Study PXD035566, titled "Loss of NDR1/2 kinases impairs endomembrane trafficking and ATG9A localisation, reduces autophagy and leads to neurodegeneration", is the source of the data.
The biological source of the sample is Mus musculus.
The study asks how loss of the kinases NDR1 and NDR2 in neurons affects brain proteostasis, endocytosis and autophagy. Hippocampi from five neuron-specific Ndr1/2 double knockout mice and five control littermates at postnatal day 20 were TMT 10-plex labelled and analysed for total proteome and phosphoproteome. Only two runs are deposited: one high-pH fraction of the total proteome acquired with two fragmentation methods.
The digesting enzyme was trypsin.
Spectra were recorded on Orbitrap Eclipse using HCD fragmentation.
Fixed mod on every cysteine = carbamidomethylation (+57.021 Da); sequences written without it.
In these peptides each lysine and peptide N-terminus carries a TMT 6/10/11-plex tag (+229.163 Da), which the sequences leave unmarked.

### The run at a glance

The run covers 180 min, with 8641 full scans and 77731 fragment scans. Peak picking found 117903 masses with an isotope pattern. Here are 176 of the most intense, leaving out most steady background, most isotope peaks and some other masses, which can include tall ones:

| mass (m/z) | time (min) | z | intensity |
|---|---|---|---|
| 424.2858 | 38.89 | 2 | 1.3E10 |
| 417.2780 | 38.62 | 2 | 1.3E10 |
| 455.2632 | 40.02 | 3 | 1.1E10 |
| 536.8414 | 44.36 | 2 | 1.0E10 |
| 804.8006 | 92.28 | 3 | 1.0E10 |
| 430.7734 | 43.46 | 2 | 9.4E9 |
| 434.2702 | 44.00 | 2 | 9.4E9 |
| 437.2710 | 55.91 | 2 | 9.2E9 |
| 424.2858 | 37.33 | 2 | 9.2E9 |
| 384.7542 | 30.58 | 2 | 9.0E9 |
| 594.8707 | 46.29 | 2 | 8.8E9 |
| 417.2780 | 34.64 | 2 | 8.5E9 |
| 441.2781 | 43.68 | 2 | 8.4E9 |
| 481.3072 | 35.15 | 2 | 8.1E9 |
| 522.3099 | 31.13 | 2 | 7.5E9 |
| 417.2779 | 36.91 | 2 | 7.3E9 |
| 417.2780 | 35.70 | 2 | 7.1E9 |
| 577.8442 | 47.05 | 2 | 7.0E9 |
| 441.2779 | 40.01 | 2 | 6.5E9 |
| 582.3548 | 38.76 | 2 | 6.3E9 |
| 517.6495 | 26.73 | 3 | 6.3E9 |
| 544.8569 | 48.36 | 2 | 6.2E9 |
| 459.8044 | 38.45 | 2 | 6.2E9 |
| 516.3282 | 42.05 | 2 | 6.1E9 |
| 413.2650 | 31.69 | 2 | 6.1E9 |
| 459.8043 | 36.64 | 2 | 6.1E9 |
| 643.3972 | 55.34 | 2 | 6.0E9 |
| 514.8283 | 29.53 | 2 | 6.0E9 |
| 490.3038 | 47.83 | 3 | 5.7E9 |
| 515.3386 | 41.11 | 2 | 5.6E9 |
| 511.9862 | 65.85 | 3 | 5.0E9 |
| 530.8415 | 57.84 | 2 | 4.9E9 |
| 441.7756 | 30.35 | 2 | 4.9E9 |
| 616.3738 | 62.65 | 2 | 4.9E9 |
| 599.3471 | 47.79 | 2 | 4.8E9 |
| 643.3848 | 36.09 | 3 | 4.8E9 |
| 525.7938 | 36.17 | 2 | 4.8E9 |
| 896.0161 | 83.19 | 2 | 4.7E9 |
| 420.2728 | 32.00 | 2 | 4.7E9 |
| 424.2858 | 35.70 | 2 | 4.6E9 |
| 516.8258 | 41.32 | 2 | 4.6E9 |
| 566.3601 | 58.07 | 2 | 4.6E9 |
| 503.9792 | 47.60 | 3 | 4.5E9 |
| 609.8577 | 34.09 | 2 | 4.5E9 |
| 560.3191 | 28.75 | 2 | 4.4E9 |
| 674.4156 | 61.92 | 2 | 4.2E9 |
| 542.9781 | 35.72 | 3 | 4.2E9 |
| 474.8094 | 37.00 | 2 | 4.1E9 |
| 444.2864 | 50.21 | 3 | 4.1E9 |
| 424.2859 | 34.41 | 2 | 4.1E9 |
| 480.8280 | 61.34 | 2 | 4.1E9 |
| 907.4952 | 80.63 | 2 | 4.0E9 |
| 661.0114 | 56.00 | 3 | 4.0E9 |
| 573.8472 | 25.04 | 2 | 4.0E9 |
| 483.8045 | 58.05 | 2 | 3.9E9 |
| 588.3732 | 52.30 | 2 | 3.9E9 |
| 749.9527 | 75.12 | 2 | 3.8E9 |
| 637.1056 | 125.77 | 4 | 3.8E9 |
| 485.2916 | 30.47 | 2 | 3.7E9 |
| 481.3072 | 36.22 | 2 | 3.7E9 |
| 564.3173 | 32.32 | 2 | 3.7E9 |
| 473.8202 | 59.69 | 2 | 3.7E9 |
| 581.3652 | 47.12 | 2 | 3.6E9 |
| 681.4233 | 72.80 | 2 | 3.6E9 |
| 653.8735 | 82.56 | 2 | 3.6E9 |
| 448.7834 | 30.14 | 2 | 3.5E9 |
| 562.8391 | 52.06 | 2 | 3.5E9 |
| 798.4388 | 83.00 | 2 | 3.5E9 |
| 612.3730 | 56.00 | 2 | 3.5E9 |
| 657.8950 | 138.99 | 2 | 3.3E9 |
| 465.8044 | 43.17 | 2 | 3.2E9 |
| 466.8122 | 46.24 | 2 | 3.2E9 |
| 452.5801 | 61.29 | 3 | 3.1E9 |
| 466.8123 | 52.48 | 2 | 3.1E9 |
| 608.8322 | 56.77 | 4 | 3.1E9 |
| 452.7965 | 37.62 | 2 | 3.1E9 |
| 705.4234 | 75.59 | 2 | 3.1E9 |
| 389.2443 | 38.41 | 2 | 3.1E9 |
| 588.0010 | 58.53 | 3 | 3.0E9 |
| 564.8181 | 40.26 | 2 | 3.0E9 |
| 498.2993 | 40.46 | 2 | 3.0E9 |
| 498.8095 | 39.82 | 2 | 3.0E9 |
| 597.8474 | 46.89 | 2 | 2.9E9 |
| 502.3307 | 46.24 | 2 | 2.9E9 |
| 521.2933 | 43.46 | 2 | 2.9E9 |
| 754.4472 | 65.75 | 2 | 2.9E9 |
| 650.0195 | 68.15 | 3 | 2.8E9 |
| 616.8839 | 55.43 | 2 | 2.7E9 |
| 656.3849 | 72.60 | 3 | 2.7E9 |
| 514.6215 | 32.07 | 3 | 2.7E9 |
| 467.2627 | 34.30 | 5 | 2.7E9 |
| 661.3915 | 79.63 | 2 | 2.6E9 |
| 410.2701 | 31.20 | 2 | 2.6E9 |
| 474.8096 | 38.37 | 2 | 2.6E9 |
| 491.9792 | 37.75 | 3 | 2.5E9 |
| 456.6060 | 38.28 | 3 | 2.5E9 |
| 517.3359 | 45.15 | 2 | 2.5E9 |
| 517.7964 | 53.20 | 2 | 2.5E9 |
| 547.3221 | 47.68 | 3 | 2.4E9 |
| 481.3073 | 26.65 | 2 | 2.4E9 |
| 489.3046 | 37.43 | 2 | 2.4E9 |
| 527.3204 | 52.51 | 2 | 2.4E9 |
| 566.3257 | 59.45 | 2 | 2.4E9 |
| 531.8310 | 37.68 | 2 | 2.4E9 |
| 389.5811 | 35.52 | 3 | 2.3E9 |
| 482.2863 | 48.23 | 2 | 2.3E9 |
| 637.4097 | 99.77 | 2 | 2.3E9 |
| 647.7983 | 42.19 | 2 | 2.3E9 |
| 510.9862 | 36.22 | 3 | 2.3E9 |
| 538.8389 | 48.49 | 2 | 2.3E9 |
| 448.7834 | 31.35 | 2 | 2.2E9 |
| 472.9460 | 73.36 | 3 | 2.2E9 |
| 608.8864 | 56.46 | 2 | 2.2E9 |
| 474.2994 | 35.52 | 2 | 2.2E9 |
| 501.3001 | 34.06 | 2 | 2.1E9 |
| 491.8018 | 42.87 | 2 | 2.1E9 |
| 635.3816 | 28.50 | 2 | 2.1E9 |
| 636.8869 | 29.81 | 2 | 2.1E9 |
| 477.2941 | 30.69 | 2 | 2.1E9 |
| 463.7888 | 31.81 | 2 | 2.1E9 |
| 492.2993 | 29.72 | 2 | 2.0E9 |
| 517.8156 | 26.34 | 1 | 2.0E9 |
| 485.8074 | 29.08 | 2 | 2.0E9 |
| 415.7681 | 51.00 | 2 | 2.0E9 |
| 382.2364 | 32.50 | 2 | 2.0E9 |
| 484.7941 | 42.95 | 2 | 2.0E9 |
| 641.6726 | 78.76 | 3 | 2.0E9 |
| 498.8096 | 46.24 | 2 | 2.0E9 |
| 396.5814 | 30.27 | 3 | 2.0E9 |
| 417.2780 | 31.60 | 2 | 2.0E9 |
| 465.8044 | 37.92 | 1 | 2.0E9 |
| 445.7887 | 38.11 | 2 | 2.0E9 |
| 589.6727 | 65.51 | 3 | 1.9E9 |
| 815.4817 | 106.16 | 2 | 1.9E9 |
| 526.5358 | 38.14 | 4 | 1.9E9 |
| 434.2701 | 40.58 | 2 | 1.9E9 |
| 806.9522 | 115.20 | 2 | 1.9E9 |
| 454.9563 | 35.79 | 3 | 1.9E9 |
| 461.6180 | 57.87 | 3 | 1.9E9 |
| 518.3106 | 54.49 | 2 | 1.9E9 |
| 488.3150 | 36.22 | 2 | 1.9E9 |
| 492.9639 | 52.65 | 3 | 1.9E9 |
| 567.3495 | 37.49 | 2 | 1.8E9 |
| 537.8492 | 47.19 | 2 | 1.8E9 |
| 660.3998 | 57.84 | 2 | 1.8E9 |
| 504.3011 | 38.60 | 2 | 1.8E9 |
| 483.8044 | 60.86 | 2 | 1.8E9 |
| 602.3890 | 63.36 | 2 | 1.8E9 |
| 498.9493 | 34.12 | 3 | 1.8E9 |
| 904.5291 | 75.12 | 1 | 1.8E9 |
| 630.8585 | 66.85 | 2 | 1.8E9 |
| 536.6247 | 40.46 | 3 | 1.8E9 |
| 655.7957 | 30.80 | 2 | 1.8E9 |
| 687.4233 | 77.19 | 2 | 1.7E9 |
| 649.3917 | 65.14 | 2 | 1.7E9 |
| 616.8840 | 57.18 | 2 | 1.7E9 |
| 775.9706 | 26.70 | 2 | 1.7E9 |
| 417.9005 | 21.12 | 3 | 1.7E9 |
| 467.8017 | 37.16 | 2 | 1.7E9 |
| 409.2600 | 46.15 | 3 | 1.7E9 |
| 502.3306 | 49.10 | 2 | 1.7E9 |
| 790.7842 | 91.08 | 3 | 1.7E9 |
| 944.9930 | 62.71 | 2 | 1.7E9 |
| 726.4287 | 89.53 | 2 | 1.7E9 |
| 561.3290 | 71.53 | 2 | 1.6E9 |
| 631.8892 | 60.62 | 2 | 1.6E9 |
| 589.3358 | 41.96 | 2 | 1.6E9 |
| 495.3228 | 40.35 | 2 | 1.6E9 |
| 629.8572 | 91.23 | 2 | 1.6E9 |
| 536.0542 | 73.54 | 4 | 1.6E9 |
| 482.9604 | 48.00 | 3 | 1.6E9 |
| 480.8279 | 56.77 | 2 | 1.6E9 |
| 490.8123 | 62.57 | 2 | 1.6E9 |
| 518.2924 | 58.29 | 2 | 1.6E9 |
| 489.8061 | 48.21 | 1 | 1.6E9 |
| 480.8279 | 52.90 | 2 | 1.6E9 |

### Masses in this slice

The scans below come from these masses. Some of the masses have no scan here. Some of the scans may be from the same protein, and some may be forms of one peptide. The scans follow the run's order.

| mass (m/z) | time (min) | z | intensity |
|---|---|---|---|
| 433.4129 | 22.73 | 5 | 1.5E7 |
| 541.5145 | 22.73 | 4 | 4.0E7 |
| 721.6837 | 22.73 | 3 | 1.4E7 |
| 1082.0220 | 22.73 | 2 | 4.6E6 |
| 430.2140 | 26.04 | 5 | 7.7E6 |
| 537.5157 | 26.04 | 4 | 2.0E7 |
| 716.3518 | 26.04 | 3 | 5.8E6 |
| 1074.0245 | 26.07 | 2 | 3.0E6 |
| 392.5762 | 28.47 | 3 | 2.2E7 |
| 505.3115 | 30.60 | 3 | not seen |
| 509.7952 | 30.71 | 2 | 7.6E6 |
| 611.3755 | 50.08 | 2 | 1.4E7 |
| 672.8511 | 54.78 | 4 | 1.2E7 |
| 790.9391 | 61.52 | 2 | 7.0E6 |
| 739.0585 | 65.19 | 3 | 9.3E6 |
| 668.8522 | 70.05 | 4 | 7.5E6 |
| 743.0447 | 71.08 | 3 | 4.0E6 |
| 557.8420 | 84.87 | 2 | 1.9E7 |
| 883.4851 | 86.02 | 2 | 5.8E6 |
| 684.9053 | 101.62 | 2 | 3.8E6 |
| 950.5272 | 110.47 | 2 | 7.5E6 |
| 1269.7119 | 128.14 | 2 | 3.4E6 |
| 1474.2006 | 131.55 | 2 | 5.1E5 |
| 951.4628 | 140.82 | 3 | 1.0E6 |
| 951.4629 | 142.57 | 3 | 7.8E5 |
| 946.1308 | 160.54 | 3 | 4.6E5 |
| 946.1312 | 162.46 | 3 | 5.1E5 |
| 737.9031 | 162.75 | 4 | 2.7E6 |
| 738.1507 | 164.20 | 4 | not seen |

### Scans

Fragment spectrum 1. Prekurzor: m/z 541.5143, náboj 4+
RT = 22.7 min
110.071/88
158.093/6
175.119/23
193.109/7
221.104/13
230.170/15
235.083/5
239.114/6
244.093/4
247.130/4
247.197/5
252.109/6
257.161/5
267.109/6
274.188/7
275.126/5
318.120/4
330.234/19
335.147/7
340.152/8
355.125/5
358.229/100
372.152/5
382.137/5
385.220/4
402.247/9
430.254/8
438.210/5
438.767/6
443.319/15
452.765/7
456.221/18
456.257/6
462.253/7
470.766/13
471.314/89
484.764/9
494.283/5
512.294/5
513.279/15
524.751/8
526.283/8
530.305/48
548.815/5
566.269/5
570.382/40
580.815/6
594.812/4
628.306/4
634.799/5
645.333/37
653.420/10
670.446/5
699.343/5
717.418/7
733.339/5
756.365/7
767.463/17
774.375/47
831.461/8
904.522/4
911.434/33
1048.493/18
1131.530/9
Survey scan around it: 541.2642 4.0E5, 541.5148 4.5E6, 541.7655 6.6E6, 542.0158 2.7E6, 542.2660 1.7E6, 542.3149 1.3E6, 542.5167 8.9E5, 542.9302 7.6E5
Explained peaks:
ion	m/z
y(1)	175.12
y(2)	274.19
y(3)	402.25
y(4)	530.31
y(5)	645.33
y(6)	774.38
y(7)	911.43
y(7)(2+)	456.22
y(8)	1048.49
y(8)(2+)	524.75
b(1)	358.23
b(2)	471.31
b(3)	570.38
b(4)	717.42
b(5)	831.46
b(6)(2+)	484.76
y(1)-NH3	158.09
y(2)-NH3	257.16
y(3)-NH3	385.22
y(4)-H2O	512.29
y(4)-NH3	513.28
y(5)-NH3	628.31
y(6)-H2O	756.37
y(9)-CH4SO	1131.53
b(4)-CH4SO	653.42
b(5)-CH4SO	767.46
b(6)-CH4SO	904.52
a(1)	330.23
a(2)	443.32
internal-HE-CO	239.11
internal-DQ	244.09
internal-HH-CO	247.13
internal-NH	252.11
internal-HE	267.11
internal-HH	275.13
internal-DQQ	372.15
internal-HED	382.14
imm H	110.07
tag ion	230.17
Ranked matches:
* QLVM(ox)NHM(ox)HHEDQQVR, probability 99%
Source protein: V-type proton ATPase subunit H (Atp6v1h, Q8BVE3)

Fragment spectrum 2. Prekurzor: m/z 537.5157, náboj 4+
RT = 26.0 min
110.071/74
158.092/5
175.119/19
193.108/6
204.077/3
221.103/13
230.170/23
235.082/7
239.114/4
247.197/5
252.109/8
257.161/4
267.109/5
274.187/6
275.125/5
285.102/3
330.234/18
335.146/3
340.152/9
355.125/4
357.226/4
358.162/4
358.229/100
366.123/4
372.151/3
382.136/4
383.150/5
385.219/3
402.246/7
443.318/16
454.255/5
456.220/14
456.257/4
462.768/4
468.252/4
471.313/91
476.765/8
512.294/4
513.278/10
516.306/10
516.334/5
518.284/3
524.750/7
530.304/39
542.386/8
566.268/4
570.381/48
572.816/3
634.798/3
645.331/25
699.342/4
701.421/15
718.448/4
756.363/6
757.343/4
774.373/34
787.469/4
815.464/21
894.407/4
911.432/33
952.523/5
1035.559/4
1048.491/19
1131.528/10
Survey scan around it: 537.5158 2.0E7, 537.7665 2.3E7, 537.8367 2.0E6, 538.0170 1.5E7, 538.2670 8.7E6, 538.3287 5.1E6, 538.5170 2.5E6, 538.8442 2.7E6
Relative to scan 1, this peptide measures about 15.99 Da lighter. Recurring here: scan 1's y(3), y(4), y(5), y(6), y(7), y(7)(2+), y(8) and y(8)(2+). Shifted by that mass, divided by the ion's charge: that scan's b(4) to 701.42, b(5) to 815.46, b(6)(2+) to 476.77.
Explained peaks:
ion	m/z
y(1)	175.12
y(2)	274.19
y(3)	402.25
y(4)	530.30
y(5)	645.33
y(6)	774.37
y(7)	911.43
y(7)(2+)	456.22
y(8)	1048.49
y(8)(2+)	524.75
b(1)	358.23
b(2)	471.31
b(3)	570.38
b(4)	701.42
b(5)	815.46
b(6)	952.52
b(6)(2+)	476.77
y(1)-NH3	158.09
y(2)-NH3	257.16
y(3)-NH3	385.22
y(4)-H2O	512.29
y(4)-NH3	513.28
y(6)-H2O	756.36
y(6)-NH3	757.34
y(7)-NH3	894.41
y(9)-CH4SO	1131.53
b(6)-NH3(2+)	468.25
b(7)-CH4SO	1035.56
a(1)	330.23
a(2)	443.32
a(3)	542.39
a(5)	787.47
internal-HE-CO	239.11
internal-NH	252.11
internal-HE	267.11
internal-HH	275.13
internal-HM(ox)	285.10
internal-DQQ	372.15
internal-HED	382.14
internal-MNH	383.15
imm H	110.07
tag ion	230.17
Ranked matches:
* QLVMNHM(ox)HHEDQQVR, probability 99%
Source protein: V-type proton ATPase subunit H (Atp6v1h, Q8BVE3)

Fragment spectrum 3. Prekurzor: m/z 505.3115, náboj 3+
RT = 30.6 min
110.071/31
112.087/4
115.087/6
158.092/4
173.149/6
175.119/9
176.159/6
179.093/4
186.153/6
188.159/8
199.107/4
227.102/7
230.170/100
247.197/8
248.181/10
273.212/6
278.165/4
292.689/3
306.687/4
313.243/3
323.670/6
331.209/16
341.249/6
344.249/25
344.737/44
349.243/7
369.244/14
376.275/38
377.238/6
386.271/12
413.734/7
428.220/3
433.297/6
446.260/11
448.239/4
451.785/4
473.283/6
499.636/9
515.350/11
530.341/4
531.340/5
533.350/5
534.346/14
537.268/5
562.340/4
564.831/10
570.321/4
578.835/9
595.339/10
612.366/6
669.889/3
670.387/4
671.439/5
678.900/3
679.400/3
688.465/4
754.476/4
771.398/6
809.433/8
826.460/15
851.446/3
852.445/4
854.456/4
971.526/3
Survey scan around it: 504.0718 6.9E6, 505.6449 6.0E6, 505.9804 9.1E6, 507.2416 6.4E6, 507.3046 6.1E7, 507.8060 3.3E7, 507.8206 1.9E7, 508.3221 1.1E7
Explained peaks:
ion	m/z
y(1)	376.28
y(4)	688.47
y(4)(2+)	344.74
y(6)(2+)	451.79
y(8)(2+)	564.83
b(1)	386.27
b(3)	612.37
b(3)(2+)	306.69
b(5)	826.46
b(5)(2+)	413.73
y(2)-NH3	515.35
y(4)-NH3	671.44
b(3)-NH3	595.34
b(5)-NH3	809.43
precursor-NH3(3+)	499.64
imm R-NH3	112.09
tag ion	230.17
Ranked matches:
* RPEVDGVRK, probability 98%
Source protein: Putative hydrolase DDAH2 (Ddah2, Q99LD8)

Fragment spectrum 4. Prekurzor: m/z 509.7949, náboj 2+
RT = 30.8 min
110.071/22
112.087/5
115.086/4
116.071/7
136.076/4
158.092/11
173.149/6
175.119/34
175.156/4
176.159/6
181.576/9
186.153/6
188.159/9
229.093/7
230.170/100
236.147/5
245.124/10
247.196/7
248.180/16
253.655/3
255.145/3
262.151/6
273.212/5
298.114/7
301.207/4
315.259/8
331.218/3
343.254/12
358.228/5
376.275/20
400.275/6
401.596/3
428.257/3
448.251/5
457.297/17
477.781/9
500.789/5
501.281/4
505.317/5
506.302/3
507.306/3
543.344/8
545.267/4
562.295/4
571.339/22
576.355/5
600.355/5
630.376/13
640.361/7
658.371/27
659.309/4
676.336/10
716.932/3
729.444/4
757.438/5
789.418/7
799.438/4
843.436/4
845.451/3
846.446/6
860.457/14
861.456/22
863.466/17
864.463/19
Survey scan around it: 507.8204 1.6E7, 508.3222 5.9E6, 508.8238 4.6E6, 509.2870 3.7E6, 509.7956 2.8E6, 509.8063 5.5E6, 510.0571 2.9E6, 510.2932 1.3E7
Explained peaks:
ion	m/z
y(1)	175.12
y(2)	262.15
y(4)	448.25
y(5)	562.30
y(6)	676.34
b(1)	343.25
b(2)	457.30
b(3)	571.34
b(4)	658.37
b(5)	757.44
y(1)-NH3	158.09
y(2)-NH3	245.12
y(5)-NH3	545.27
y(6)-NH3	659.31
b(4)-H2O	640.36
a(1)	315.26
a(3)	543.34
a(4)	630.38
a(5)	729.44
precursor-H2O(2+)	500.79
precursor-NH3(2+)	501.28
imm R-NH3	112.09
tag ion	230.17
Ranked matches:
* LNNSVSR, probability 99%
Source protein: R3H domain-containing protein 2 (R3hdm2, Q80TM6)

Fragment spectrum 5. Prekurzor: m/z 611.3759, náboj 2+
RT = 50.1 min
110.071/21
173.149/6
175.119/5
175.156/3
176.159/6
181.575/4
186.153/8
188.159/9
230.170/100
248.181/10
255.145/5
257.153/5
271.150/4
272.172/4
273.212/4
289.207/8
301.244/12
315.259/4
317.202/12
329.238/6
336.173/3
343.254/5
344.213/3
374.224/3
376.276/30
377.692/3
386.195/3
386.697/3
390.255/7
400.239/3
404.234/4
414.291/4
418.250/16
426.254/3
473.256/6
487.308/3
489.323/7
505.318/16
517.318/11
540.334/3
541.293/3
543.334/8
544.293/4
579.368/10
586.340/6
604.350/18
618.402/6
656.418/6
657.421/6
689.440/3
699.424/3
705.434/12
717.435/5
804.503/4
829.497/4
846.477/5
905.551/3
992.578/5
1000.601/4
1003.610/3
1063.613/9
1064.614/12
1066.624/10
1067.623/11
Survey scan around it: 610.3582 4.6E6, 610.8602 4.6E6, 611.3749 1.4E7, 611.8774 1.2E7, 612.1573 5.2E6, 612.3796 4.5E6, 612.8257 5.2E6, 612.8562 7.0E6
Explained peaks:
ion	m/z
y(1)	376.28
y(2)	505.32
y(3)	618.40
y(4)	705.43
y(5)	804.50
y(6)	905.55
b(1)	317.20
b(2)	418.25
b(3)	517.32
b(4)	604.35
b(5)	717.44
b(6)	846.48
y(2)-H2O	487.31
y(4)-H2O(2+)	344.21
b(2)-H2O	400.24
b(4)-H2O	586.34
b(5)-H2O	699.42
a(1)	289.21
a(2)	390.26
a(3)	489.32
a(5)	689.44
tag ion	230.17
Ranked matches:
* STVSIEK, probability 99%
Source protein: Protein FAM185A (Fam185a, Q7TPD2)

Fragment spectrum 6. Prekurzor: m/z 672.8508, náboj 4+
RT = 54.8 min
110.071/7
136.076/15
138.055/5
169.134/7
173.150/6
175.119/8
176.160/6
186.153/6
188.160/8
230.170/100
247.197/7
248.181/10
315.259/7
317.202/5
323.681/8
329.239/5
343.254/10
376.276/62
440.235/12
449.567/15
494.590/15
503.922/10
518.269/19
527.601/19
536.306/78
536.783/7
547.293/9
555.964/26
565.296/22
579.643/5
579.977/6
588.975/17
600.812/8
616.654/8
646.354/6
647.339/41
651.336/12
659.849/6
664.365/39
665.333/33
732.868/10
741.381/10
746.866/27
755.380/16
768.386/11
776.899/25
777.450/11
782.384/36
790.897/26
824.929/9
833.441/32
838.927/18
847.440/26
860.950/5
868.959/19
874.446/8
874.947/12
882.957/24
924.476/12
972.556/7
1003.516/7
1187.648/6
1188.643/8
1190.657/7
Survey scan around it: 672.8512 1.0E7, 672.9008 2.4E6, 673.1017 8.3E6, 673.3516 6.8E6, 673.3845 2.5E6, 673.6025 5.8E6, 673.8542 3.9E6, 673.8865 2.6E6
Explained peaks:
ion	m/z
y(1)	376.28
y(2)	536.31
y(3)	664.37
y(4)	777.45
b(1)	317.20
b(3)	547.29
b(9)(3+)	449.57
b(10)(2+)	755.38
b(10)(3+)	503.92
b(11)(2+)	790.90
b(11)(3+)	527.60
b(12)(2+)	847.44
b(12)(3+)	565.30
b(13)(2+)	882.96
b(13)(3+)	588.98
y(3)-H2O	646.35
y(3)-NH3	647.34
b(7)-NH3(2+)	536.78
b(8)-NH3(2+)	600.81
b(9)-NH3(2+)	665.33
b(10)-NH3(2+)	746.87
b(11)-NH3(2+)	782.38
b(12)-NH3(2+)	838.93
b(13)-NH3(2+)	874.45
imm Y	136.08
tag ion	230.17
b(13)-NH3(2+) 13C	874.95
Ranked matches:
* STERETRQEYALAM(ox)IQCK, probability 99%
Source protein: V-type proton ATPase subunit H (Atp6v1h, Q8BVE3)

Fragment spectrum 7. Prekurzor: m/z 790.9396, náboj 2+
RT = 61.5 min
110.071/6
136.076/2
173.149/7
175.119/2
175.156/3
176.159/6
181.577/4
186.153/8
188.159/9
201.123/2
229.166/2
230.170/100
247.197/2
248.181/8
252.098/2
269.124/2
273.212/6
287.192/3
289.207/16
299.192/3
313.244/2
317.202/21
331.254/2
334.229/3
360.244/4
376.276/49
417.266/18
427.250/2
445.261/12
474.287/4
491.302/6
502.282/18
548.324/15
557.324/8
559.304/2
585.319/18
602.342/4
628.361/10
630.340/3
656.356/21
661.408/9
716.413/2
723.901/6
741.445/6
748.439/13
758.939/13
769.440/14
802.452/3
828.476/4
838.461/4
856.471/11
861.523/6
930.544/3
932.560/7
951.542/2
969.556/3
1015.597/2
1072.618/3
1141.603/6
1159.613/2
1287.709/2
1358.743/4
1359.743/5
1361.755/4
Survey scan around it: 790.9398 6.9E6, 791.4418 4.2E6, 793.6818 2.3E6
Explained peaks:
ion	m/z
y(1)	376.28
y(2)	491.30
y(3)	548.32
y(4)	661.41
y(5)	748.44
y(6)	861.52
y(7)	932.56
b(1)	317.20
b(2)	445.26
b(3)	502.28
y(8)-CH4SO	1015.60
y(9)-CH4SO	1072.62
b(2)-H2O	427.25
b(4)-CH4SO	585.32
b(5)-CH4SO	656.36
b(6)-CH4SO	769.44
b(7)-CH4SO	856.47
b(8)-CH4SO	969.56
b(10)-CH4SO	1141.60
a(1)	289.21
a(2)	417.27
a(3)	474.29
precursor-CH4SO(2+)	758.94
tag ion	230.17
Ranked matches:
* SQGM(ox)ALSLGDK, probability 99%
Source protein: Coatomer subunit beta (Copb1, Q9JIF7)

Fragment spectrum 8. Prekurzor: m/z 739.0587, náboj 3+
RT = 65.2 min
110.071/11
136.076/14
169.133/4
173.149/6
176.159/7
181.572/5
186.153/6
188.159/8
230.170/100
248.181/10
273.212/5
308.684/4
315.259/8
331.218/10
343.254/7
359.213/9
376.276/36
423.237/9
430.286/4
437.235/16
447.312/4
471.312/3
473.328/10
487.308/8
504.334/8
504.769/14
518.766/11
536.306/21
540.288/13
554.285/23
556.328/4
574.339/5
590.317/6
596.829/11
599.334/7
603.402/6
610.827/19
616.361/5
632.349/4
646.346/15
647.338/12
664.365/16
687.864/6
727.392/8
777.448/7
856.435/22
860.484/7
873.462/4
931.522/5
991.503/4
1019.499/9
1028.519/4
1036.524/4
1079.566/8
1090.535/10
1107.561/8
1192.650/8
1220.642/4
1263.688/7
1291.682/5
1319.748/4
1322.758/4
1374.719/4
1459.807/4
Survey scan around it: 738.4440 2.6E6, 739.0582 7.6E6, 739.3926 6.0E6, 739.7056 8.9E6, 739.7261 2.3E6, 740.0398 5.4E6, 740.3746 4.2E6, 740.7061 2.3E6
Compared with scan 6, the neutral mass is about 473.22 Da lighter. Shared peaks include that scan's y(1), y(2), y(3) and y(4). Shifted by that mass, divided by the ion's charge: that scan's b(10)(2+) to 518.77 (b(6)(2+) here), b(11)(2+) to 554.29 (b(7)(2+) here), b(12)(2+) to 610.83 (b(8)(2+) here), b(13)(2+) to 646.35 (b(9)(2+) here).
Explained peaks:
ion	m/z
y(1)	376.28
y(2)	536.31
y(3)	664.37
y(4)	777.45
b(1)	359.21
b(3)	616.36
b(3)(2+)	308.68
b(5)	873.46
b(5)(2+)	437.24
b(6)	1036.52
b(6)(2+)	518.77
b(7)	1107.56
b(7)(2+)	554.29
b(8)	1220.64
b(8)(2+)	610.83
b(9)	1291.68
b(9)(2+)	646.35
y(3)-NH3	647.34
y(5)-CH4SO	860.48
y(6)-CH4SO	931.52
b(3)-NH3	599.33
b(4)-NH3	727.39
b(5)-NH3	856.44
b(6)-NH3	1019.50
b(7)-NH3	1090.54
b(10)-CH4SO	1374.72
a(1)	331.22
a(7)	1079.57
a(8)	1192.65
a(9)	1263.69
imm Y	136.08
tag ion	230.17
Ranked matches:
* ETRQEYALAM(ox)IQCK, probability 99%
Source protein: V-type proton ATPase subunit H (Atp6v1h, Q8BVE3)

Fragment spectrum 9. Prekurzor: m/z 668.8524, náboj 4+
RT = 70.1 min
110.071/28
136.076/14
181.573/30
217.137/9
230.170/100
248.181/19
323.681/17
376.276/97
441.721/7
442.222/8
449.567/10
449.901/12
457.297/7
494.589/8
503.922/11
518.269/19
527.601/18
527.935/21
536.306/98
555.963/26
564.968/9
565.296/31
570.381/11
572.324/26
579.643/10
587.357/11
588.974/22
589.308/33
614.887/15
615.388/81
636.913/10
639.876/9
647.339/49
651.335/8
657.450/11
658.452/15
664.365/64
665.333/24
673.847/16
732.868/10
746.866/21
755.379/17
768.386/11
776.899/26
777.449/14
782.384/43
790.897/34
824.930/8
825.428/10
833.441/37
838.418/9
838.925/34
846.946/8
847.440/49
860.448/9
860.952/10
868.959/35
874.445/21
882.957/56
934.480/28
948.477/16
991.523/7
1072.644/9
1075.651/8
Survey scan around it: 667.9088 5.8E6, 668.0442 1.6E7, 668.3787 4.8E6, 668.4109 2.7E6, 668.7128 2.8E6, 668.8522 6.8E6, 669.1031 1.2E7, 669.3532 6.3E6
Against scan 6, the neutral mass is about 15.99 Da lighter. The peaks in common include scan 6's b(12)(2+), b(12)(3+), b(13)(2+), b(13)(3+), y(1), y(2), y(3) and y(4).
Explained peaks:
ion	m/z
y(1)	376.28
y(2)	536.31
y(3)	664.37
y(4)	777.45
b(9)(2+)	673.85
b(9)(3+)	449.57
b(10)(2+)	755.38
b(10)(3+)	503.92
b(11)(2+)	790.90
b(11)(3+)	527.60
b(12)(2+)	847.44
b(12)(3+)	565.30
b(13)(2+)	882.96
b(13)(3+)	588.97
b(14)(2+)	948.48
y(3)-NH3	647.34
b(9)-NH3(2+)	665.33
b(10)-NH3(2+)	746.87
b(11)-NH3(2+)	782.38
b(12)-NH3(2+)	838.93
b(13)-NH3(2+)	874.45
imm Y	136.08
tag ion	230.17
b(9)(3+) 13C	449.90
b(11)(3+) 13C	527.94
b(13)(3+) 13C	589.31
Ranked matches:
* STERETRQEYALAMIQCK, probability 99%
Source protein: V-type proton ATPase subunit H (Atp6v1h, Q8BVE3)

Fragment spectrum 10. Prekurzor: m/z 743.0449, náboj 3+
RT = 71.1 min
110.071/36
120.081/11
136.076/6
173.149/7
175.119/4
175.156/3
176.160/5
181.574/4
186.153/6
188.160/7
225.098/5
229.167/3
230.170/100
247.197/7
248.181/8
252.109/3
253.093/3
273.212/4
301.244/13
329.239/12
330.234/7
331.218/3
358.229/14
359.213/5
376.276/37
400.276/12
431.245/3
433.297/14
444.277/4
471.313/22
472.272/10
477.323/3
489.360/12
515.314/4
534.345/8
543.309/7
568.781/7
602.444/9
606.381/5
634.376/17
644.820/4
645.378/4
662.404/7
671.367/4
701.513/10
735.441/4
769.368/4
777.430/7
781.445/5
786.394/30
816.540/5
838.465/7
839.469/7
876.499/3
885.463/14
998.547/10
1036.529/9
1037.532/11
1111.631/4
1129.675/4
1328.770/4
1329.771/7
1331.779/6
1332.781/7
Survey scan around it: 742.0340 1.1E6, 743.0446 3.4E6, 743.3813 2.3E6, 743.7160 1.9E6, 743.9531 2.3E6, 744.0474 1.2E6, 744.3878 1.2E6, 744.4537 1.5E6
Explained peaks:
ion	m/z
y(1)	376.28
y(2)	433.30
y(3)	534.35
y(4)	662.40
y(5)	777.43
y(6)	876.50
b(1)	329.24
b(2)	400.28
b(3)	471.31
b(4)	634.38
b(5)	781.45
b(6)	838.47
y(4)-NH3	645.38
b(8)-CH4SO	1036.53
a(1)	301.24
a(4)	606.38
imm H	110.07
imm F	120.08
imm Y	136.08
tag ion	230.17
b(6) 13C	839.47
b(8)-CH4SO 13C	1037.53
Ranked matches:
* VAAYFGM(ox)DHNVDQTGK, probability 99%
Source protein: R3H domain-containing protein 2 (R3hdm2, Q80TM6)
Another precursor seems to contribute: QNAQDVLLK/2 at m/z 743.95, with b(2) 472.27, y(2) 489.36, b(3) 543.31, y(3) 602.44, b(4) 671.37, y(4) 701.51, b(5) 786.39, y(5) 816.54, b(6) 885.46, b(7) 998.55, b(8) 1111.63, y(8) 1129.68

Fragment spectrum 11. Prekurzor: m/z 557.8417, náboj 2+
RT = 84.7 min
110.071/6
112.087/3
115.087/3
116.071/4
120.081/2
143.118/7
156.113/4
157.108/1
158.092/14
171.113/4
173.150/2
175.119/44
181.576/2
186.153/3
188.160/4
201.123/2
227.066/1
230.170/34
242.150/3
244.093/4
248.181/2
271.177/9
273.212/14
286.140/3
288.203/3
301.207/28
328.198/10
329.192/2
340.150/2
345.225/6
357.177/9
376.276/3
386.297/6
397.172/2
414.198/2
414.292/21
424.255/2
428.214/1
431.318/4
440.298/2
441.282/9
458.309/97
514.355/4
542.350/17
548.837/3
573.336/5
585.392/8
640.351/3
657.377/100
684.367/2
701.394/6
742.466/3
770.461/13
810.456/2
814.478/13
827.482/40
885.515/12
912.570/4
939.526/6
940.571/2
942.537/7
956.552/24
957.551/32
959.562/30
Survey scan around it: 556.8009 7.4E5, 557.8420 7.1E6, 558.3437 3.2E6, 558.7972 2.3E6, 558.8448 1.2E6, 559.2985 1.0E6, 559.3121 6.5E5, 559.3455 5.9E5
Explained peaks:
ion	m/z
y(1)	175.12
y(2)	288.20
y(3)	345.23
y(4)	458.31
y(5)	573.34
y(6)	701.39
y(7)	814.48
b(1)	301.21
b(2)	414.29
b(3)	542.35
b(4)	657.38
b(5)	770.46
b(6)	827.48
b(7)	940.57
y(1)-H2O	157.11
y(1)-NH3	158.09
y(2)-NH3	271.18
y(3)-NH3	328.20
y(4)-H2O	440.30
y(4)-NH3	441.28
y(6)-NH3	684.37
b(4)-NH3	640.35
b(6)-NH3	810.46
a(1)	273.21
a(2)	386.30
a(3)	514.36
a(5)	742.47
a(7)	912.57
precursor-H2O(2+)	548.84
internal-LG-CO	143.12
internal-LG	171.11
internal-LQ	242.15
internal-QD	244.09
internal-DLG	286.14
internal-LQD	357.18
internal-QDLG	414.20
imm R-NH3	112.09
tag ion	230.17
Ranked matches:
* ALQDLGLR, probability 99%
Source protein: Putative hydrolase DDAH2 (Ddah2, Q99LD8)

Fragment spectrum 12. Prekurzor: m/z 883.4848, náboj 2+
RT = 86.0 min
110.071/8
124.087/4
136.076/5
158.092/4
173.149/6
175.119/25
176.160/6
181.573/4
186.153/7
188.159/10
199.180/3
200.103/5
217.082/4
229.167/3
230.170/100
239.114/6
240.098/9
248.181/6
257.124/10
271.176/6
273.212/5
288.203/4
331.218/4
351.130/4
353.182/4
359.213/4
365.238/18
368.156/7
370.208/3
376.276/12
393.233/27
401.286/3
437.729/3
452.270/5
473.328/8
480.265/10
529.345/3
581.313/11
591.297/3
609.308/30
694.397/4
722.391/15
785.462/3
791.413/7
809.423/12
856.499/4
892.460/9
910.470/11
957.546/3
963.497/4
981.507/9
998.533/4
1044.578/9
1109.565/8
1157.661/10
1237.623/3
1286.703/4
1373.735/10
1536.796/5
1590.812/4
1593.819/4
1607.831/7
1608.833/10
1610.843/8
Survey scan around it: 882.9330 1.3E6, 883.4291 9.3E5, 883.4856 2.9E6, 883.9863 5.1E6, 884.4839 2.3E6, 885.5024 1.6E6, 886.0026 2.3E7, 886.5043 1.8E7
Explained peaks:
ion	m/z
y(1)	175.12
y(2)	288.20
y(3)	401.29
y(4)	529.35
y(6)	785.46
y(7)	856.50
y(8)	957.55
y(9)	1044.58
y(10)	1157.66
y(11)	1286.70
y(12)	1373.74
b(1)	393.23
b(2)	480.27
b(3)	609.31
b(4)	722.39
b(5)	809.42
b(6)	910.47
b(7)	981.51
b(8)	1109.57
b(9)	1237.62
y(1)-NH3	158.09
y(2)-NH3	271.18
b(3)-H2O	591.30
b(5)-H2O	791.41
b(6)-H2O	892.46
b(7)-H2O	963.50
a(1)	365.24
a(2)	452.27
a(3)	581.31
a(4)	694.40
internal-AQ	200.10
internal-SE	217.08
internal-QQ	257.12
internal-QQL	370.21
imm Y	136.08
tag ion	230.17
Ranked matches:
* YSELSTAQQQLIR, probability 99%
Source protein: Exportin-T (Xpot, Q9CRT8)

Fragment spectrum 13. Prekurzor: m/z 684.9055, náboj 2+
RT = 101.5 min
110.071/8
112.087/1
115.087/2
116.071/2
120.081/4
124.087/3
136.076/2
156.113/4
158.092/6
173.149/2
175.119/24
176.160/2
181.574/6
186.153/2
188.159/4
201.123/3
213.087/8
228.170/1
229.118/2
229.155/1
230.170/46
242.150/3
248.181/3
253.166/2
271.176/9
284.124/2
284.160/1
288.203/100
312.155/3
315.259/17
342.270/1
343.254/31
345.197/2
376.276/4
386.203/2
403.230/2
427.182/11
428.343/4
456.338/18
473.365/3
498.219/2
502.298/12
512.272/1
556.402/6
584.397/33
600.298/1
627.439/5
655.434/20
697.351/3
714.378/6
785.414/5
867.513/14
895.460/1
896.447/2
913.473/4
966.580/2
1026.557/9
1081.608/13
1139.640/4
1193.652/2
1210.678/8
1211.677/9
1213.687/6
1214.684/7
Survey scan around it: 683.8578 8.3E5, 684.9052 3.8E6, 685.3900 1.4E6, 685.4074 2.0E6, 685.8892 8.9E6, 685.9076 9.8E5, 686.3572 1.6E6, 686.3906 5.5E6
Explained peaks:
ion	m/z
y(1)	175.12
y(2)	288.20
y(3)	403.23
y(4)	502.30
y(6)	714.38
y(7)	785.41
y(8)	913.47
y(9)	1026.56
b(1)	343.25
b(2)	456.34
b(3)	584.40
b(4)	655.43
b(6)	867.51
b(7)	966.58
b(8)	1081.61
y(1)-NH3	158.09
y(2)-NH3	271.18
y(3)-NH3	386.20
y(5)-NH3	600.30
y(6)-NH3	697.35
y(8)-H2O	895.46
y(8)-NH3	896.45
a(1)	315.26
a(2)	428.34
a(3)	556.40
a(4)	627.44
internal-DL-CO	201.12
internal-PD	213.09
internal-DL	229.12
internal-LQ	242.15
internal-APD	284.12
internal-PDV	312.16
internal-PDVD	427.18
imm R-NH3	112.09
tag ion	230.17
Ranked matches:
* LLQAPDVDLR, probability 99%
Source protein: VPS10 domain-containing receptor SorCS3 (Sorcs3, Q8VI51)

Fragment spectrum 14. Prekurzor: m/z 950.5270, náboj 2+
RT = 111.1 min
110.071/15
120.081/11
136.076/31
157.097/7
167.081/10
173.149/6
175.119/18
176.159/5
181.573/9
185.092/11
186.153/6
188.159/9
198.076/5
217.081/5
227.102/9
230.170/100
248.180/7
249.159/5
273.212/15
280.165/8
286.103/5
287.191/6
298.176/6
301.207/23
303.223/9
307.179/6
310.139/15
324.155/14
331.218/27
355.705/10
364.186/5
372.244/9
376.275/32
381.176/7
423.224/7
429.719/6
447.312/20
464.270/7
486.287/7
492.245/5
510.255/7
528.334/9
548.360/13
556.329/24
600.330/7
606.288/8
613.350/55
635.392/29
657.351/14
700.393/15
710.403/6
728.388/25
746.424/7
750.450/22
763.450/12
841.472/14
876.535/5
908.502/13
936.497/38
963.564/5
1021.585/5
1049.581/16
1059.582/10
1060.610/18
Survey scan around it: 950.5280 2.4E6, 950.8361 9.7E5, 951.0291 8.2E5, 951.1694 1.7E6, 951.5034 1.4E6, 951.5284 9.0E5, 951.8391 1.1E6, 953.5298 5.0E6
Explained peaks:
ion	m/z
y(1)	175.12
y(6)	750.45
y(9)	1059.58
b(1)	301.21
b(2)	372.24
b(3)	486.29
b(4)	600.33
b(5)	657.35
b(6)	728.39
b(7)	841.47
y(11)-H2O(2+)	613.35
a(1)	273.21
a(6)	700.39
internal-PPD	310.14
internal-LSY	364.19
internal-LPPD	423.22
internal-PPDLS	510.26
imm Y	136.08
tag ion	230.17
Ranked matches:
* AANNGALPPDLSYIVR, probability 99%
Source protein: Cytochrome c1, heme protein, mitochondrial (Cyc1, Q9D0M3)

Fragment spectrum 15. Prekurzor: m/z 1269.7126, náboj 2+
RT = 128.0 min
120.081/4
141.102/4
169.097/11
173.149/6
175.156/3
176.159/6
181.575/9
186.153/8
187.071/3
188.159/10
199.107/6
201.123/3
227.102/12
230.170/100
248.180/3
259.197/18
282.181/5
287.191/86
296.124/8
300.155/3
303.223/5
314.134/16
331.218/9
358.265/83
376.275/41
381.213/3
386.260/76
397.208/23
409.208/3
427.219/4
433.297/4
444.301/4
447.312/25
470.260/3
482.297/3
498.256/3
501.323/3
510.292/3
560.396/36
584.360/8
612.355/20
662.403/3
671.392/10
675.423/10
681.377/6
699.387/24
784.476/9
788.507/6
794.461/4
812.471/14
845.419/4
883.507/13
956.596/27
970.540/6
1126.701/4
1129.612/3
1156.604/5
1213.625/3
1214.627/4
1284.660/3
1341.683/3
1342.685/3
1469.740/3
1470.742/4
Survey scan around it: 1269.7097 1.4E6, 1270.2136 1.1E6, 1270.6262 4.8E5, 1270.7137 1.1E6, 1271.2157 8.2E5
Explained peaks:
ion	m/z
y(1)	376.28
y(2)	447.31
y(3)	560.40
y(4)	675.42
y(5)	788.51
y(7)	956.60
y(9)	1126.70
b(1)	287.19
b(2)	386.26
b(4)	612.36
b(5)	699.39
b(6)	812.47
b(7)	883.51
b(8)	970.54
b(10)	1156.60
b(11)	1213.63
b(12)	1284.66
b(13)	1341.68
b(15)	1469.74
b(5)-H2O	681.38
b(6)-H2O	794.46
a(1)	259.20
a(2)	358.27
a(4)	584.36
a(5)	671.39
a(6)	784.48
internal-PA-CO	141.10
internal-PA	169.10
internal-GE	187.07
internal-PE-CO	199.11
internal-SL	201.12
internal-PE	227.10
internal-LPA	282.18
internal-PES-H2O	296.12
internal-ALD	300.16
internal-PES	314.13
internal-PALD	397.21
internal-PESL	427.22
internal-PESLA	498.26
internal-PALDL	510.29
tag ion	230.17
b(11) 13C	1214.63
b(13) 13C	1342.69
b(15) 13C	1470.74
Ranked matches:
* GVPESLASGEGAGAGLPALDLAK, probability 99%
Source protein: Putative hydrolase DDAH2 (Ddah2, Q99LD8)

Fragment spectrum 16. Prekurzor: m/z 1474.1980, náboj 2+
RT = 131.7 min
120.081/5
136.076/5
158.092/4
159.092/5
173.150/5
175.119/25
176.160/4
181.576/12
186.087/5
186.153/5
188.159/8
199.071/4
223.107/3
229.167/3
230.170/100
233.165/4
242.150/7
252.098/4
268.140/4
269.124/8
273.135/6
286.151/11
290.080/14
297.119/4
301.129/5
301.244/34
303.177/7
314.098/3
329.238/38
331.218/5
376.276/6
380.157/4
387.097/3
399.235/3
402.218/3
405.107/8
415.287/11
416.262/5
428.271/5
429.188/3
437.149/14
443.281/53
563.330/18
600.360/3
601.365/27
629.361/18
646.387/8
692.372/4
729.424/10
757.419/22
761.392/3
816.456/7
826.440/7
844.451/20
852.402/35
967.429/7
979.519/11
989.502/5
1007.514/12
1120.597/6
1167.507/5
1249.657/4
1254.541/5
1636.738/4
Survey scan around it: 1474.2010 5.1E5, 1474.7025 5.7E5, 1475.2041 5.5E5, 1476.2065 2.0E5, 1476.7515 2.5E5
Explained peaks:
ion	m/z
y(1)	175.12
y(2)	303.18
y(3)	416.26
y(4)	563.33
y(5)	692.37
y(6)	852.40
y(7)	967.43
y(9)	1167.51
y(10)	1254.54
b(1)	329.24
b(2)	443.28
b(3)	629.36
b(4)	757.42
b(5)	844.45
b(6)	1007.51
b(7)	1120.60
y(1)-NH3	158.09
y(2)-NH3	286.15
y(3)-NH3	399.24
b(5)-H2O	826.44
b(6)-H2O	989.50
a(1)	301.24
a(2)	415.29
a(3)	601.37
a(4)	729.42
a(5)	816.46
a(6)	979.52
internal-QG	186.09
internal-LQ	242.15
internal-NW-CO	273.14
internal-CE	290.08
internal-NW	301.13
internal-EDC-H2O	387.10
internal-EDC	405.11
internal-NWQ	429.19
internal-CEF	437.15
imm F	120.08
imm Y	136.08
imm W	159.09
tag ion	230.17
Ranked matches:
* VNWQSYLQGQM(ox)ISAEDCEFIQR, probability 99%
Source protein: V-type proton ATPase subunit H (Atp6v1h, Q8BVE3)

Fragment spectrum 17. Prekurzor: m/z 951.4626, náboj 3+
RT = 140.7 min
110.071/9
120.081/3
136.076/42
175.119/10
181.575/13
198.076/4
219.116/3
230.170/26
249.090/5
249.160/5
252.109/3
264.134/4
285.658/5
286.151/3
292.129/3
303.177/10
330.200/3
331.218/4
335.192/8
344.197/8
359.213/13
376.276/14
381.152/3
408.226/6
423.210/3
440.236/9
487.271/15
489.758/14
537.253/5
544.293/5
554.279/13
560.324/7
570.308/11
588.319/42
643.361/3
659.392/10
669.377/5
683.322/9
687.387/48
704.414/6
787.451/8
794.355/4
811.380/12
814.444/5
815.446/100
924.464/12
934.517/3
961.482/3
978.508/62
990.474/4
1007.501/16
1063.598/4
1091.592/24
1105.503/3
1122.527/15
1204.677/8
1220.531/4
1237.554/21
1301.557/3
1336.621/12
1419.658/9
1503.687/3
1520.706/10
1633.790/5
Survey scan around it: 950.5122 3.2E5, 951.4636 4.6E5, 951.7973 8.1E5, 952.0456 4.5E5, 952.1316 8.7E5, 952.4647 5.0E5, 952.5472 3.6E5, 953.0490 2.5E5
Explained peaks:
ion	m/z
y(1)	175.12
y(2)	303.18
y(3)	440.24
y(4)	554.28
y(5)	683.32
y(6)	811.38
y(7)	924.46
y(10)	1301.56
b(1)	359.21
b(2)	487.27
b(3)	588.32
b(4)	687.39
b(5)	815.45
b(6)	978.51
b(7)	1091.59
b(8)	1204.68
y(2)-NH3	286.15
y(3)-NH3	423.21
y(4)-NH3	537.25
y(6)-NH3	794.36
y(8)-CH4SO	1007.50
y(9)-CH4SO	1122.53
y(10)-CH4SO	1237.55
y(11)-CH4SO	1336.62
b(3)-H2O	570.31
b(4)-H2O	669.38
b(6)-NH3	961.48
a(1)	331.22
a(3)	560.32
a(4)	659.39
a(5)	787.45
a(7)	1063.60
internal-TM(ox)	249.09
internal-NH	252.11
internal-QY-CO	264.13
internal-QY	292.13
internal-ENH	381.15
imm H	110.07
imm Y	136.08
tag ion	230.17
Ranked matches:
* EQTVQYILTM(ox)VDDM(ox)LQENHQR, probability 99%
Source protein: V-type proton ATPase subunit H (Atp6v1h, Q8BVE3)

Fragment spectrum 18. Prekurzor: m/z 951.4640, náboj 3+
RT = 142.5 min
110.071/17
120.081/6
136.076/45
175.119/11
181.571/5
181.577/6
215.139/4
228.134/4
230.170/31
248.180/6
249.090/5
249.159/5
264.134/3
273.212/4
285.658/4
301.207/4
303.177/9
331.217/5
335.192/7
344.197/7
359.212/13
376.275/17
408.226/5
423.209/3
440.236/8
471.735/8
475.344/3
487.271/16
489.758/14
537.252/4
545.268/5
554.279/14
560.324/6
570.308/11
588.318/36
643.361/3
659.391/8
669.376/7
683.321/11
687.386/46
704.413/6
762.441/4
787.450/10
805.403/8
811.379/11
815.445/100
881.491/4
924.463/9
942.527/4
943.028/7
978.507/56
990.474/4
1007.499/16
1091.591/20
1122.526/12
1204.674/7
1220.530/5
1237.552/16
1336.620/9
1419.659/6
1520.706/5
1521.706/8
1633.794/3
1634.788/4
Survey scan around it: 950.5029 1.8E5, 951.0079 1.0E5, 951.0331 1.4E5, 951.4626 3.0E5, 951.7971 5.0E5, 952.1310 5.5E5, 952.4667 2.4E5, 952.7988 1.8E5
Same precursor as scan 17, but 2 min later. The peaks in common include that scan's b(8), y(1), y(2), y(3), y(4), y(5), y(6) and y(7).
Explained peaks:
ion	m/z
y(1)	175.12
y(2)	303.18
y(3)	440.24
y(4)	554.28
y(5)	683.32
y(6)	811.38
y(7)	924.46
b(1)	359.21
b(2)	487.27
b(3)	588.32
b(4)	687.39
b(5)	815.45
b(6)	978.51
b(7)	1091.59
b(8)	1204.67
y(3)-NH3	423.21
y(4)-NH3	537.25
y(8)-CH4SO	1007.50
y(9)-CH4SO	1122.53
y(10)-CH4SO	1237.55
y(11)-CH4SO	1336.62
b(3)-H2O	570.31
b(4)-H2O	669.38
a(1)	331.22
a(3)	560.32
a(4)	659.39
a(5)	787.45
internal-LT	215.14
internal-VQ	228.13
internal-TM(ox)	249.09
imm H	110.07
imm Y	136.08
tag ion	230.17
Ranked matches:
* EQTVQYILTM(ox)VDDM(ox)LQENHQR, probability 99%
Source protein: V-type proton ATPase subunit H (Atp6v1h, Q8BVE3)

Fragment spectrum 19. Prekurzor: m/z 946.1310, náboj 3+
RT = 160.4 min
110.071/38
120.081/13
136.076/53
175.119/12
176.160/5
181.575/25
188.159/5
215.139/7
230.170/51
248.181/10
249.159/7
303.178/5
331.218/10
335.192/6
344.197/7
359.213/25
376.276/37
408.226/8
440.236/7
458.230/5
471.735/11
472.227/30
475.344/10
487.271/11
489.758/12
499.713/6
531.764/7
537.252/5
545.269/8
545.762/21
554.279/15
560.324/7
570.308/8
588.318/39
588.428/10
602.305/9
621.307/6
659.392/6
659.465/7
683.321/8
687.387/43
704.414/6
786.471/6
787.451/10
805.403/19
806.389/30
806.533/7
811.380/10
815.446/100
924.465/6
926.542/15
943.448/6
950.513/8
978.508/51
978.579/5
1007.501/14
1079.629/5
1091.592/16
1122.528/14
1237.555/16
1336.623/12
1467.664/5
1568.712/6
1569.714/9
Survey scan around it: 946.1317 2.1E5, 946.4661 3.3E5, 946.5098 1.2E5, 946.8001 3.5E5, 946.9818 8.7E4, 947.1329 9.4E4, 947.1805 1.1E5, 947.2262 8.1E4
Relative to scan 17, the neutral mass is about 15.99 Da lighter. The peaks in common include scan 17's b(7), y(1), y(2), y(3), y(4), y(5), y(6) and y(7).
Explained peaks:
ion	m/z
y(1)	175.12
y(2)	303.18
y(3)	440.24
y(4)	554.28
y(5)	683.32
y(6)	811.38
y(7)	924.47
b(1)	359.21
b(2)	487.27
b(3)	588.32
b(4)	687.39
b(5)	815.45
b(6)	978.51
b(7)	1091.59
y(4)-NH3	537.25
y(8)-CH4SO	1007.50
y(9)-CH4SO	1122.53
y(10)-CH4SO	1237.56
y(11)-CH4SO	1336.62
y(12)-CH4SO	1467.66
y(13)-CH4SO	1568.71
b(3)-H2O	570.31
a(1)	331.22
a(3)	560.32
a(4)	659.39
a(5)	787.45
a(6)	950.51
internal-LT	215.14
imm H	110.07
imm Y	136.08
tag ion	230.17
y(13)-CH4SO 13C	1569.71
Ranked matches:
* EQTVQYILTMVDDM(ox)LQENHQR, probability 60%
* EQTVQYILTM(ox)VDDMLQENHQR, probability 40%
Same sequence; the site is what is uncertain.
Source protein: V-type proton ATPase subunit H (Atp6v1h, Q8BVE3)

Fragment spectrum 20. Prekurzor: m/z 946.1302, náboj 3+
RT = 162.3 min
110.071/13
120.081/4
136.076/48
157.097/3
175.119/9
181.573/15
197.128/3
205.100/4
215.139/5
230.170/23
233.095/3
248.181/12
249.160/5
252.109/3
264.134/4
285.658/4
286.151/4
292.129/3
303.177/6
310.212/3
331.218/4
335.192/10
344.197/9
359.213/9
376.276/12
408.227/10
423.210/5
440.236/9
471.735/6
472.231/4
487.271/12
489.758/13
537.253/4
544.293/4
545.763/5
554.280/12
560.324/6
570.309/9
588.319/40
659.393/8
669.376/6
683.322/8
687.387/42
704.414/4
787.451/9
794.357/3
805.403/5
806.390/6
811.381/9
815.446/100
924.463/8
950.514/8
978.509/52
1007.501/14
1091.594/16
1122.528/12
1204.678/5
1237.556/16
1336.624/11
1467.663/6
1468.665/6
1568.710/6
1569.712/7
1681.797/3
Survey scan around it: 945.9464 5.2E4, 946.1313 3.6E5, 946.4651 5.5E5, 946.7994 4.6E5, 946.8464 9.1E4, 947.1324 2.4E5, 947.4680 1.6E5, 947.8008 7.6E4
Against scan 17, this peptide measures about 16.00 Da lighter. The peaks in common include scan 17's b(8), y(1), y(2), y(3), y(4), y(5), y(6) and y(7).
Explained peaks:
ion	m/z
y(1)	175.12
y(2)	303.18
y(3)	440.24
y(4)	554.28
y(5)	683.32
y(6)	811.38
y(7)	924.46
b(1)	359.21
b(2)	487.27
b(3)	588.32
b(4)	687.39
b(5)	815.45
b(6)	978.51
b(7)	1091.59
b(8)	1204.68
y(2)-NH3	286.15
y(3)-NH3	423.21
y(4)-NH3	537.25
y(6)-NH3	794.36
y(12)-CH4SO	1467.66
y(13)-CH4SO	1568.71
y(14)-CH4SO	1681.80
b(3)-H2O	570.31
b(4)-H2O	669.38
a(1)	331.22
a(3)	560.32
a(4)	659.39
a(5)	787.45
a(6)	950.51
internal-LT-H2O	197.13
internal-LT	215.14
internal-NH	252.11
internal-QY-CO	264.13
internal-QY	292.13
imm H	110.07
imm Y	136.08
tag ion	230.17
y(12)-CH4SO 13C	1468.67
y(13)-CH4SO 13C	1569.71
Ranked matches:
* EQTVQYILTM(ox)VDDMLQENHQR, probability 50%
* EQTVQYILTMVDDM(ox)LQENHQR, probability 45%
Same sequence; the site is what is uncertain.
Source protein: V-type proton ATPase subunit H (Atp6v1h, Q8BVE3)

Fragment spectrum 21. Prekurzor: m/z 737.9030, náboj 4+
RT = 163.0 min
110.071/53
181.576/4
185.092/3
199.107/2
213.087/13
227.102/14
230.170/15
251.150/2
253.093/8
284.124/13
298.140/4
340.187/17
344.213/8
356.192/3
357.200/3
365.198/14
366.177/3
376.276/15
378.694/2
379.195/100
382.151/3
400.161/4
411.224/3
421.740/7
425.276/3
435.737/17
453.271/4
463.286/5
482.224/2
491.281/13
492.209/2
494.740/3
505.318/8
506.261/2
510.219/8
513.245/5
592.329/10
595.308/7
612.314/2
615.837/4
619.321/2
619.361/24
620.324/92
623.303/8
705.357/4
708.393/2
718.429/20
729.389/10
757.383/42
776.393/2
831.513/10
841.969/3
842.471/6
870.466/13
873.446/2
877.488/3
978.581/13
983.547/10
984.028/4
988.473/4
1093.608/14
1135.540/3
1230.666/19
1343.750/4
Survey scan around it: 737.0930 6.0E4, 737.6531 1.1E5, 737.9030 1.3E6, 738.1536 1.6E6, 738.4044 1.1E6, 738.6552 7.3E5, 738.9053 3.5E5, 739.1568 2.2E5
Explained peaks:
ion	m/z
y(1)	376.28
y(2)	505.32
y(3)	619.36
y(4)	718.43
y(5)	831.51
y(6)	978.58
y(7)	1093.61
y(8)	1230.67
y(8)(2+)	615.84
y(9)	1343.75
y(12)(2+)	841.97
y(13)(2+)	877.49
b(1)	344.21
b(2)	491.28
b(3)	620.32
b(4)	757.38
b(4)(2+)	379.20
b(5)	870.47
b(5)(2+)	435.74
b(6)	983.55
a(2)	463.29
a(3)	592.33
a(4)	729.39
a(5)	842.47
internal-PD-CO	185.09
internal-PE-CO	199.11
internal-PD	213.09
internal-PE	227.10
internal-HL	251.15
internal-HD	253.09
internal-PDA	284.12
internal-APE	298.14
internal-PEL	340.19
internal-IHD	366.18
internal-HDF	400.16
internal-APEL	411.22
internal-PELI	453.27
internal-PDAPE	510.22
internal-IHDF	513.25
internal-PDAPEL	623.30
internal-PELIHD	705.36
imm H	110.07
tag ion	230.17
Ranked matches:
* NFEHLIPDAPELIHDFLVNEK, probability 99%
Source protein: Coatomer subunit beta (Copb1, Q9JIF7)

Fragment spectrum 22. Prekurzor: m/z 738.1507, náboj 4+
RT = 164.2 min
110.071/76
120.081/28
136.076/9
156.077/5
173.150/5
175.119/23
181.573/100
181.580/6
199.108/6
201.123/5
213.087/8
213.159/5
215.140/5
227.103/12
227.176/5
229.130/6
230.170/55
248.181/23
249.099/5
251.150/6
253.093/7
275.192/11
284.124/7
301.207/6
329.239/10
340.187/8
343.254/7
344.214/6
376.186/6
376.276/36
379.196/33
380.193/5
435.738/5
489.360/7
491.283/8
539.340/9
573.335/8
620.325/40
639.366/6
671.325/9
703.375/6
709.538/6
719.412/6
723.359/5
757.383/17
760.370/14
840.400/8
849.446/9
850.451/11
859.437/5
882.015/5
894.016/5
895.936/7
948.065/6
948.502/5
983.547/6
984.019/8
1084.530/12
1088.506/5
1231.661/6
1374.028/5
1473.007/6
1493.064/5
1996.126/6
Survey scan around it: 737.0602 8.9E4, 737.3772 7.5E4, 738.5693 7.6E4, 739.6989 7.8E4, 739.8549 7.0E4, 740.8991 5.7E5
Against scan 21, this peptide measures about 0.99 Da heavier. The peaks in common include that scan's b(1), b(2), b(3), b(4), b(4)(2+), b(5)(2+), b(6) and y(1). Shifted by that mass: that scan's y(4) to 719.41, y(8) to 1231.66.
Explained peaks:
ion	m/z
y(1)	376.28
y(4)	719.41
y(8)	1231.66
y(15)(2+)	984.02
b(1)	344.21
b(2)	491.28
b(3)	620.33
b(4)	757.38
b(4)(2+)	379.20
b(5)(2+)	435.74
b(6)	983.55
internal-PDA	284.12
internal-PEL	340.19
internal-DFL	376.19
internal-EHL	380.19
imm H	110.07
imm F	120.08
tag ion	230.17
Ranked matches:
* NFEHLIPDAPELIHDFLVN(deam)EK, probability 75%
Source protein: Coatomer subunit beta (Copb1, Q9JIF7), if the peptide is right

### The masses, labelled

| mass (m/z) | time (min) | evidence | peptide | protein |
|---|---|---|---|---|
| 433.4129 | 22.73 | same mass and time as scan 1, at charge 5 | QLVM(ox)NHM(ox)HHEDQQVR | Atp6v1h |
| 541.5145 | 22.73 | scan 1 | QLVM(ox)NHM(ox)HHEDQQVR | Atp6v1h |
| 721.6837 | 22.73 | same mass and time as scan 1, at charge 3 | QLVM(ox)NHM(ox)HHEDQQVR | Atp6v1h |
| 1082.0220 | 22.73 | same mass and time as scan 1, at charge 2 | QLVM(ox)NHM(ox)HHEDQQVR | Atp6v1h |
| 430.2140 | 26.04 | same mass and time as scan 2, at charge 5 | QLVMNHM(ox)HHEDQQVR | Atp6v1h |
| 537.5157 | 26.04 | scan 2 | QLVMNHM(ox)HHEDQQVR | Atp6v1h |
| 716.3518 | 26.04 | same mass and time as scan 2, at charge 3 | QLVMNHM(ox)HHEDQQVR | Atp6v1h |
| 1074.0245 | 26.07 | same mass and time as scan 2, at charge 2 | QLVMNHM(ox)HHEDQQVR | Atp6v1h |
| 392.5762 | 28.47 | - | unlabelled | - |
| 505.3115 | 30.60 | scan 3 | RPEVDGVRK | Ddah2 |
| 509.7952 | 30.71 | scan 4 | LNNSVSR | R3hdm2 |
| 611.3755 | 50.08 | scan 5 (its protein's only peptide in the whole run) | STVSIEK | Fam185a (rests on one peptide) |
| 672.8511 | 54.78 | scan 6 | STERETRQEYALAM(ox)IQCK | Atp6v1h |
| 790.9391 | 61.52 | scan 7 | SQGM(ox)ALSLGDK | Copb1 |
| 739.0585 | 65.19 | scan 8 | ETRQEYALAM(ox)IQCK | Atp6v1h |
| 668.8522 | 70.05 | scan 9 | STERETRQEYALAMIQCK | Atp6v1h |
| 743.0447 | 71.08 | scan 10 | VAAYFGM(ox)DHNVDQTGK | R3hdm2 |
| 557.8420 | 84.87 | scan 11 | ALQDLGLR | Ddah2 |
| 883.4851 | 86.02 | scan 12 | YSELSTAQQQLIR | Xpot |
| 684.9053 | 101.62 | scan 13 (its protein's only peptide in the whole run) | LLQAPDVDLR | Sorcs3 (rests on one peptide) |
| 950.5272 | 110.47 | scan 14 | AANNGALPPDLSYIVR | Cyc1 |
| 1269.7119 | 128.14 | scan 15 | GVPESLASGEGAGAGLPALDLAK | Ddah2 |
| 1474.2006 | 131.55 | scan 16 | VNWQSYLQGQM(ox)ISAEDCEFIQR | Atp6v1h |
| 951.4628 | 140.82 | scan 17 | EQTVQYILTM(ox)VDDM(ox)LQENHQR | Atp6v1h |
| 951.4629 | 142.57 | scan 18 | EQTVQYILTM(ox)VDDM(ox)LQENHQR | Atp6v1h |
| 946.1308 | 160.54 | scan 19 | EQTVQYILTMVDDM(ox)LQENHQR (site uncertain) | Atp6v1h |
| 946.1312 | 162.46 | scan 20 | EQTVQYILTM(ox)VDDMLQENHQR (site uncertain) | Atp6v1h |
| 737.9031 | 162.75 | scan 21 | NFEHLIPDAPELIHDFLVNEK | Copb1 |
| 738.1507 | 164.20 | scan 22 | NFEHLIPDAPELIHDFLVN(deam)EK (uncertain) | Copb1, if the peptide is right |

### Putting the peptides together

- Scans 1, 2, 6, 8, 9, 16, 17, 18, 19 and 20: 5 peptides of V-type proton ATPase subunit H (Atp6v1h, Q8BVE3). These scans cover residues 31-52, 87-107, 296-313 and 435-449 of its 483 residues.
- Scans 3, 11 and 15: 3 peptides of Putative hydrolase DDAH2 (Ddah2, Q99LD8). These scans cover residues 18-40 and 97-113 of its 285 residues.
- Scans 4 and 10: 2 peptides of R3H domain-containing protein 2 (R3hdm2, Q80TM6). These scans cover residues 207-222 and 1017-1023 of its 1044 residues.
- Scans 7 and 21: 2 peptides of Coatomer subunit beta (Copb1, Q9JIF7). These scans cover residues 165-185 and 933-943 of its 953 residues. Scan 22 may belong here too.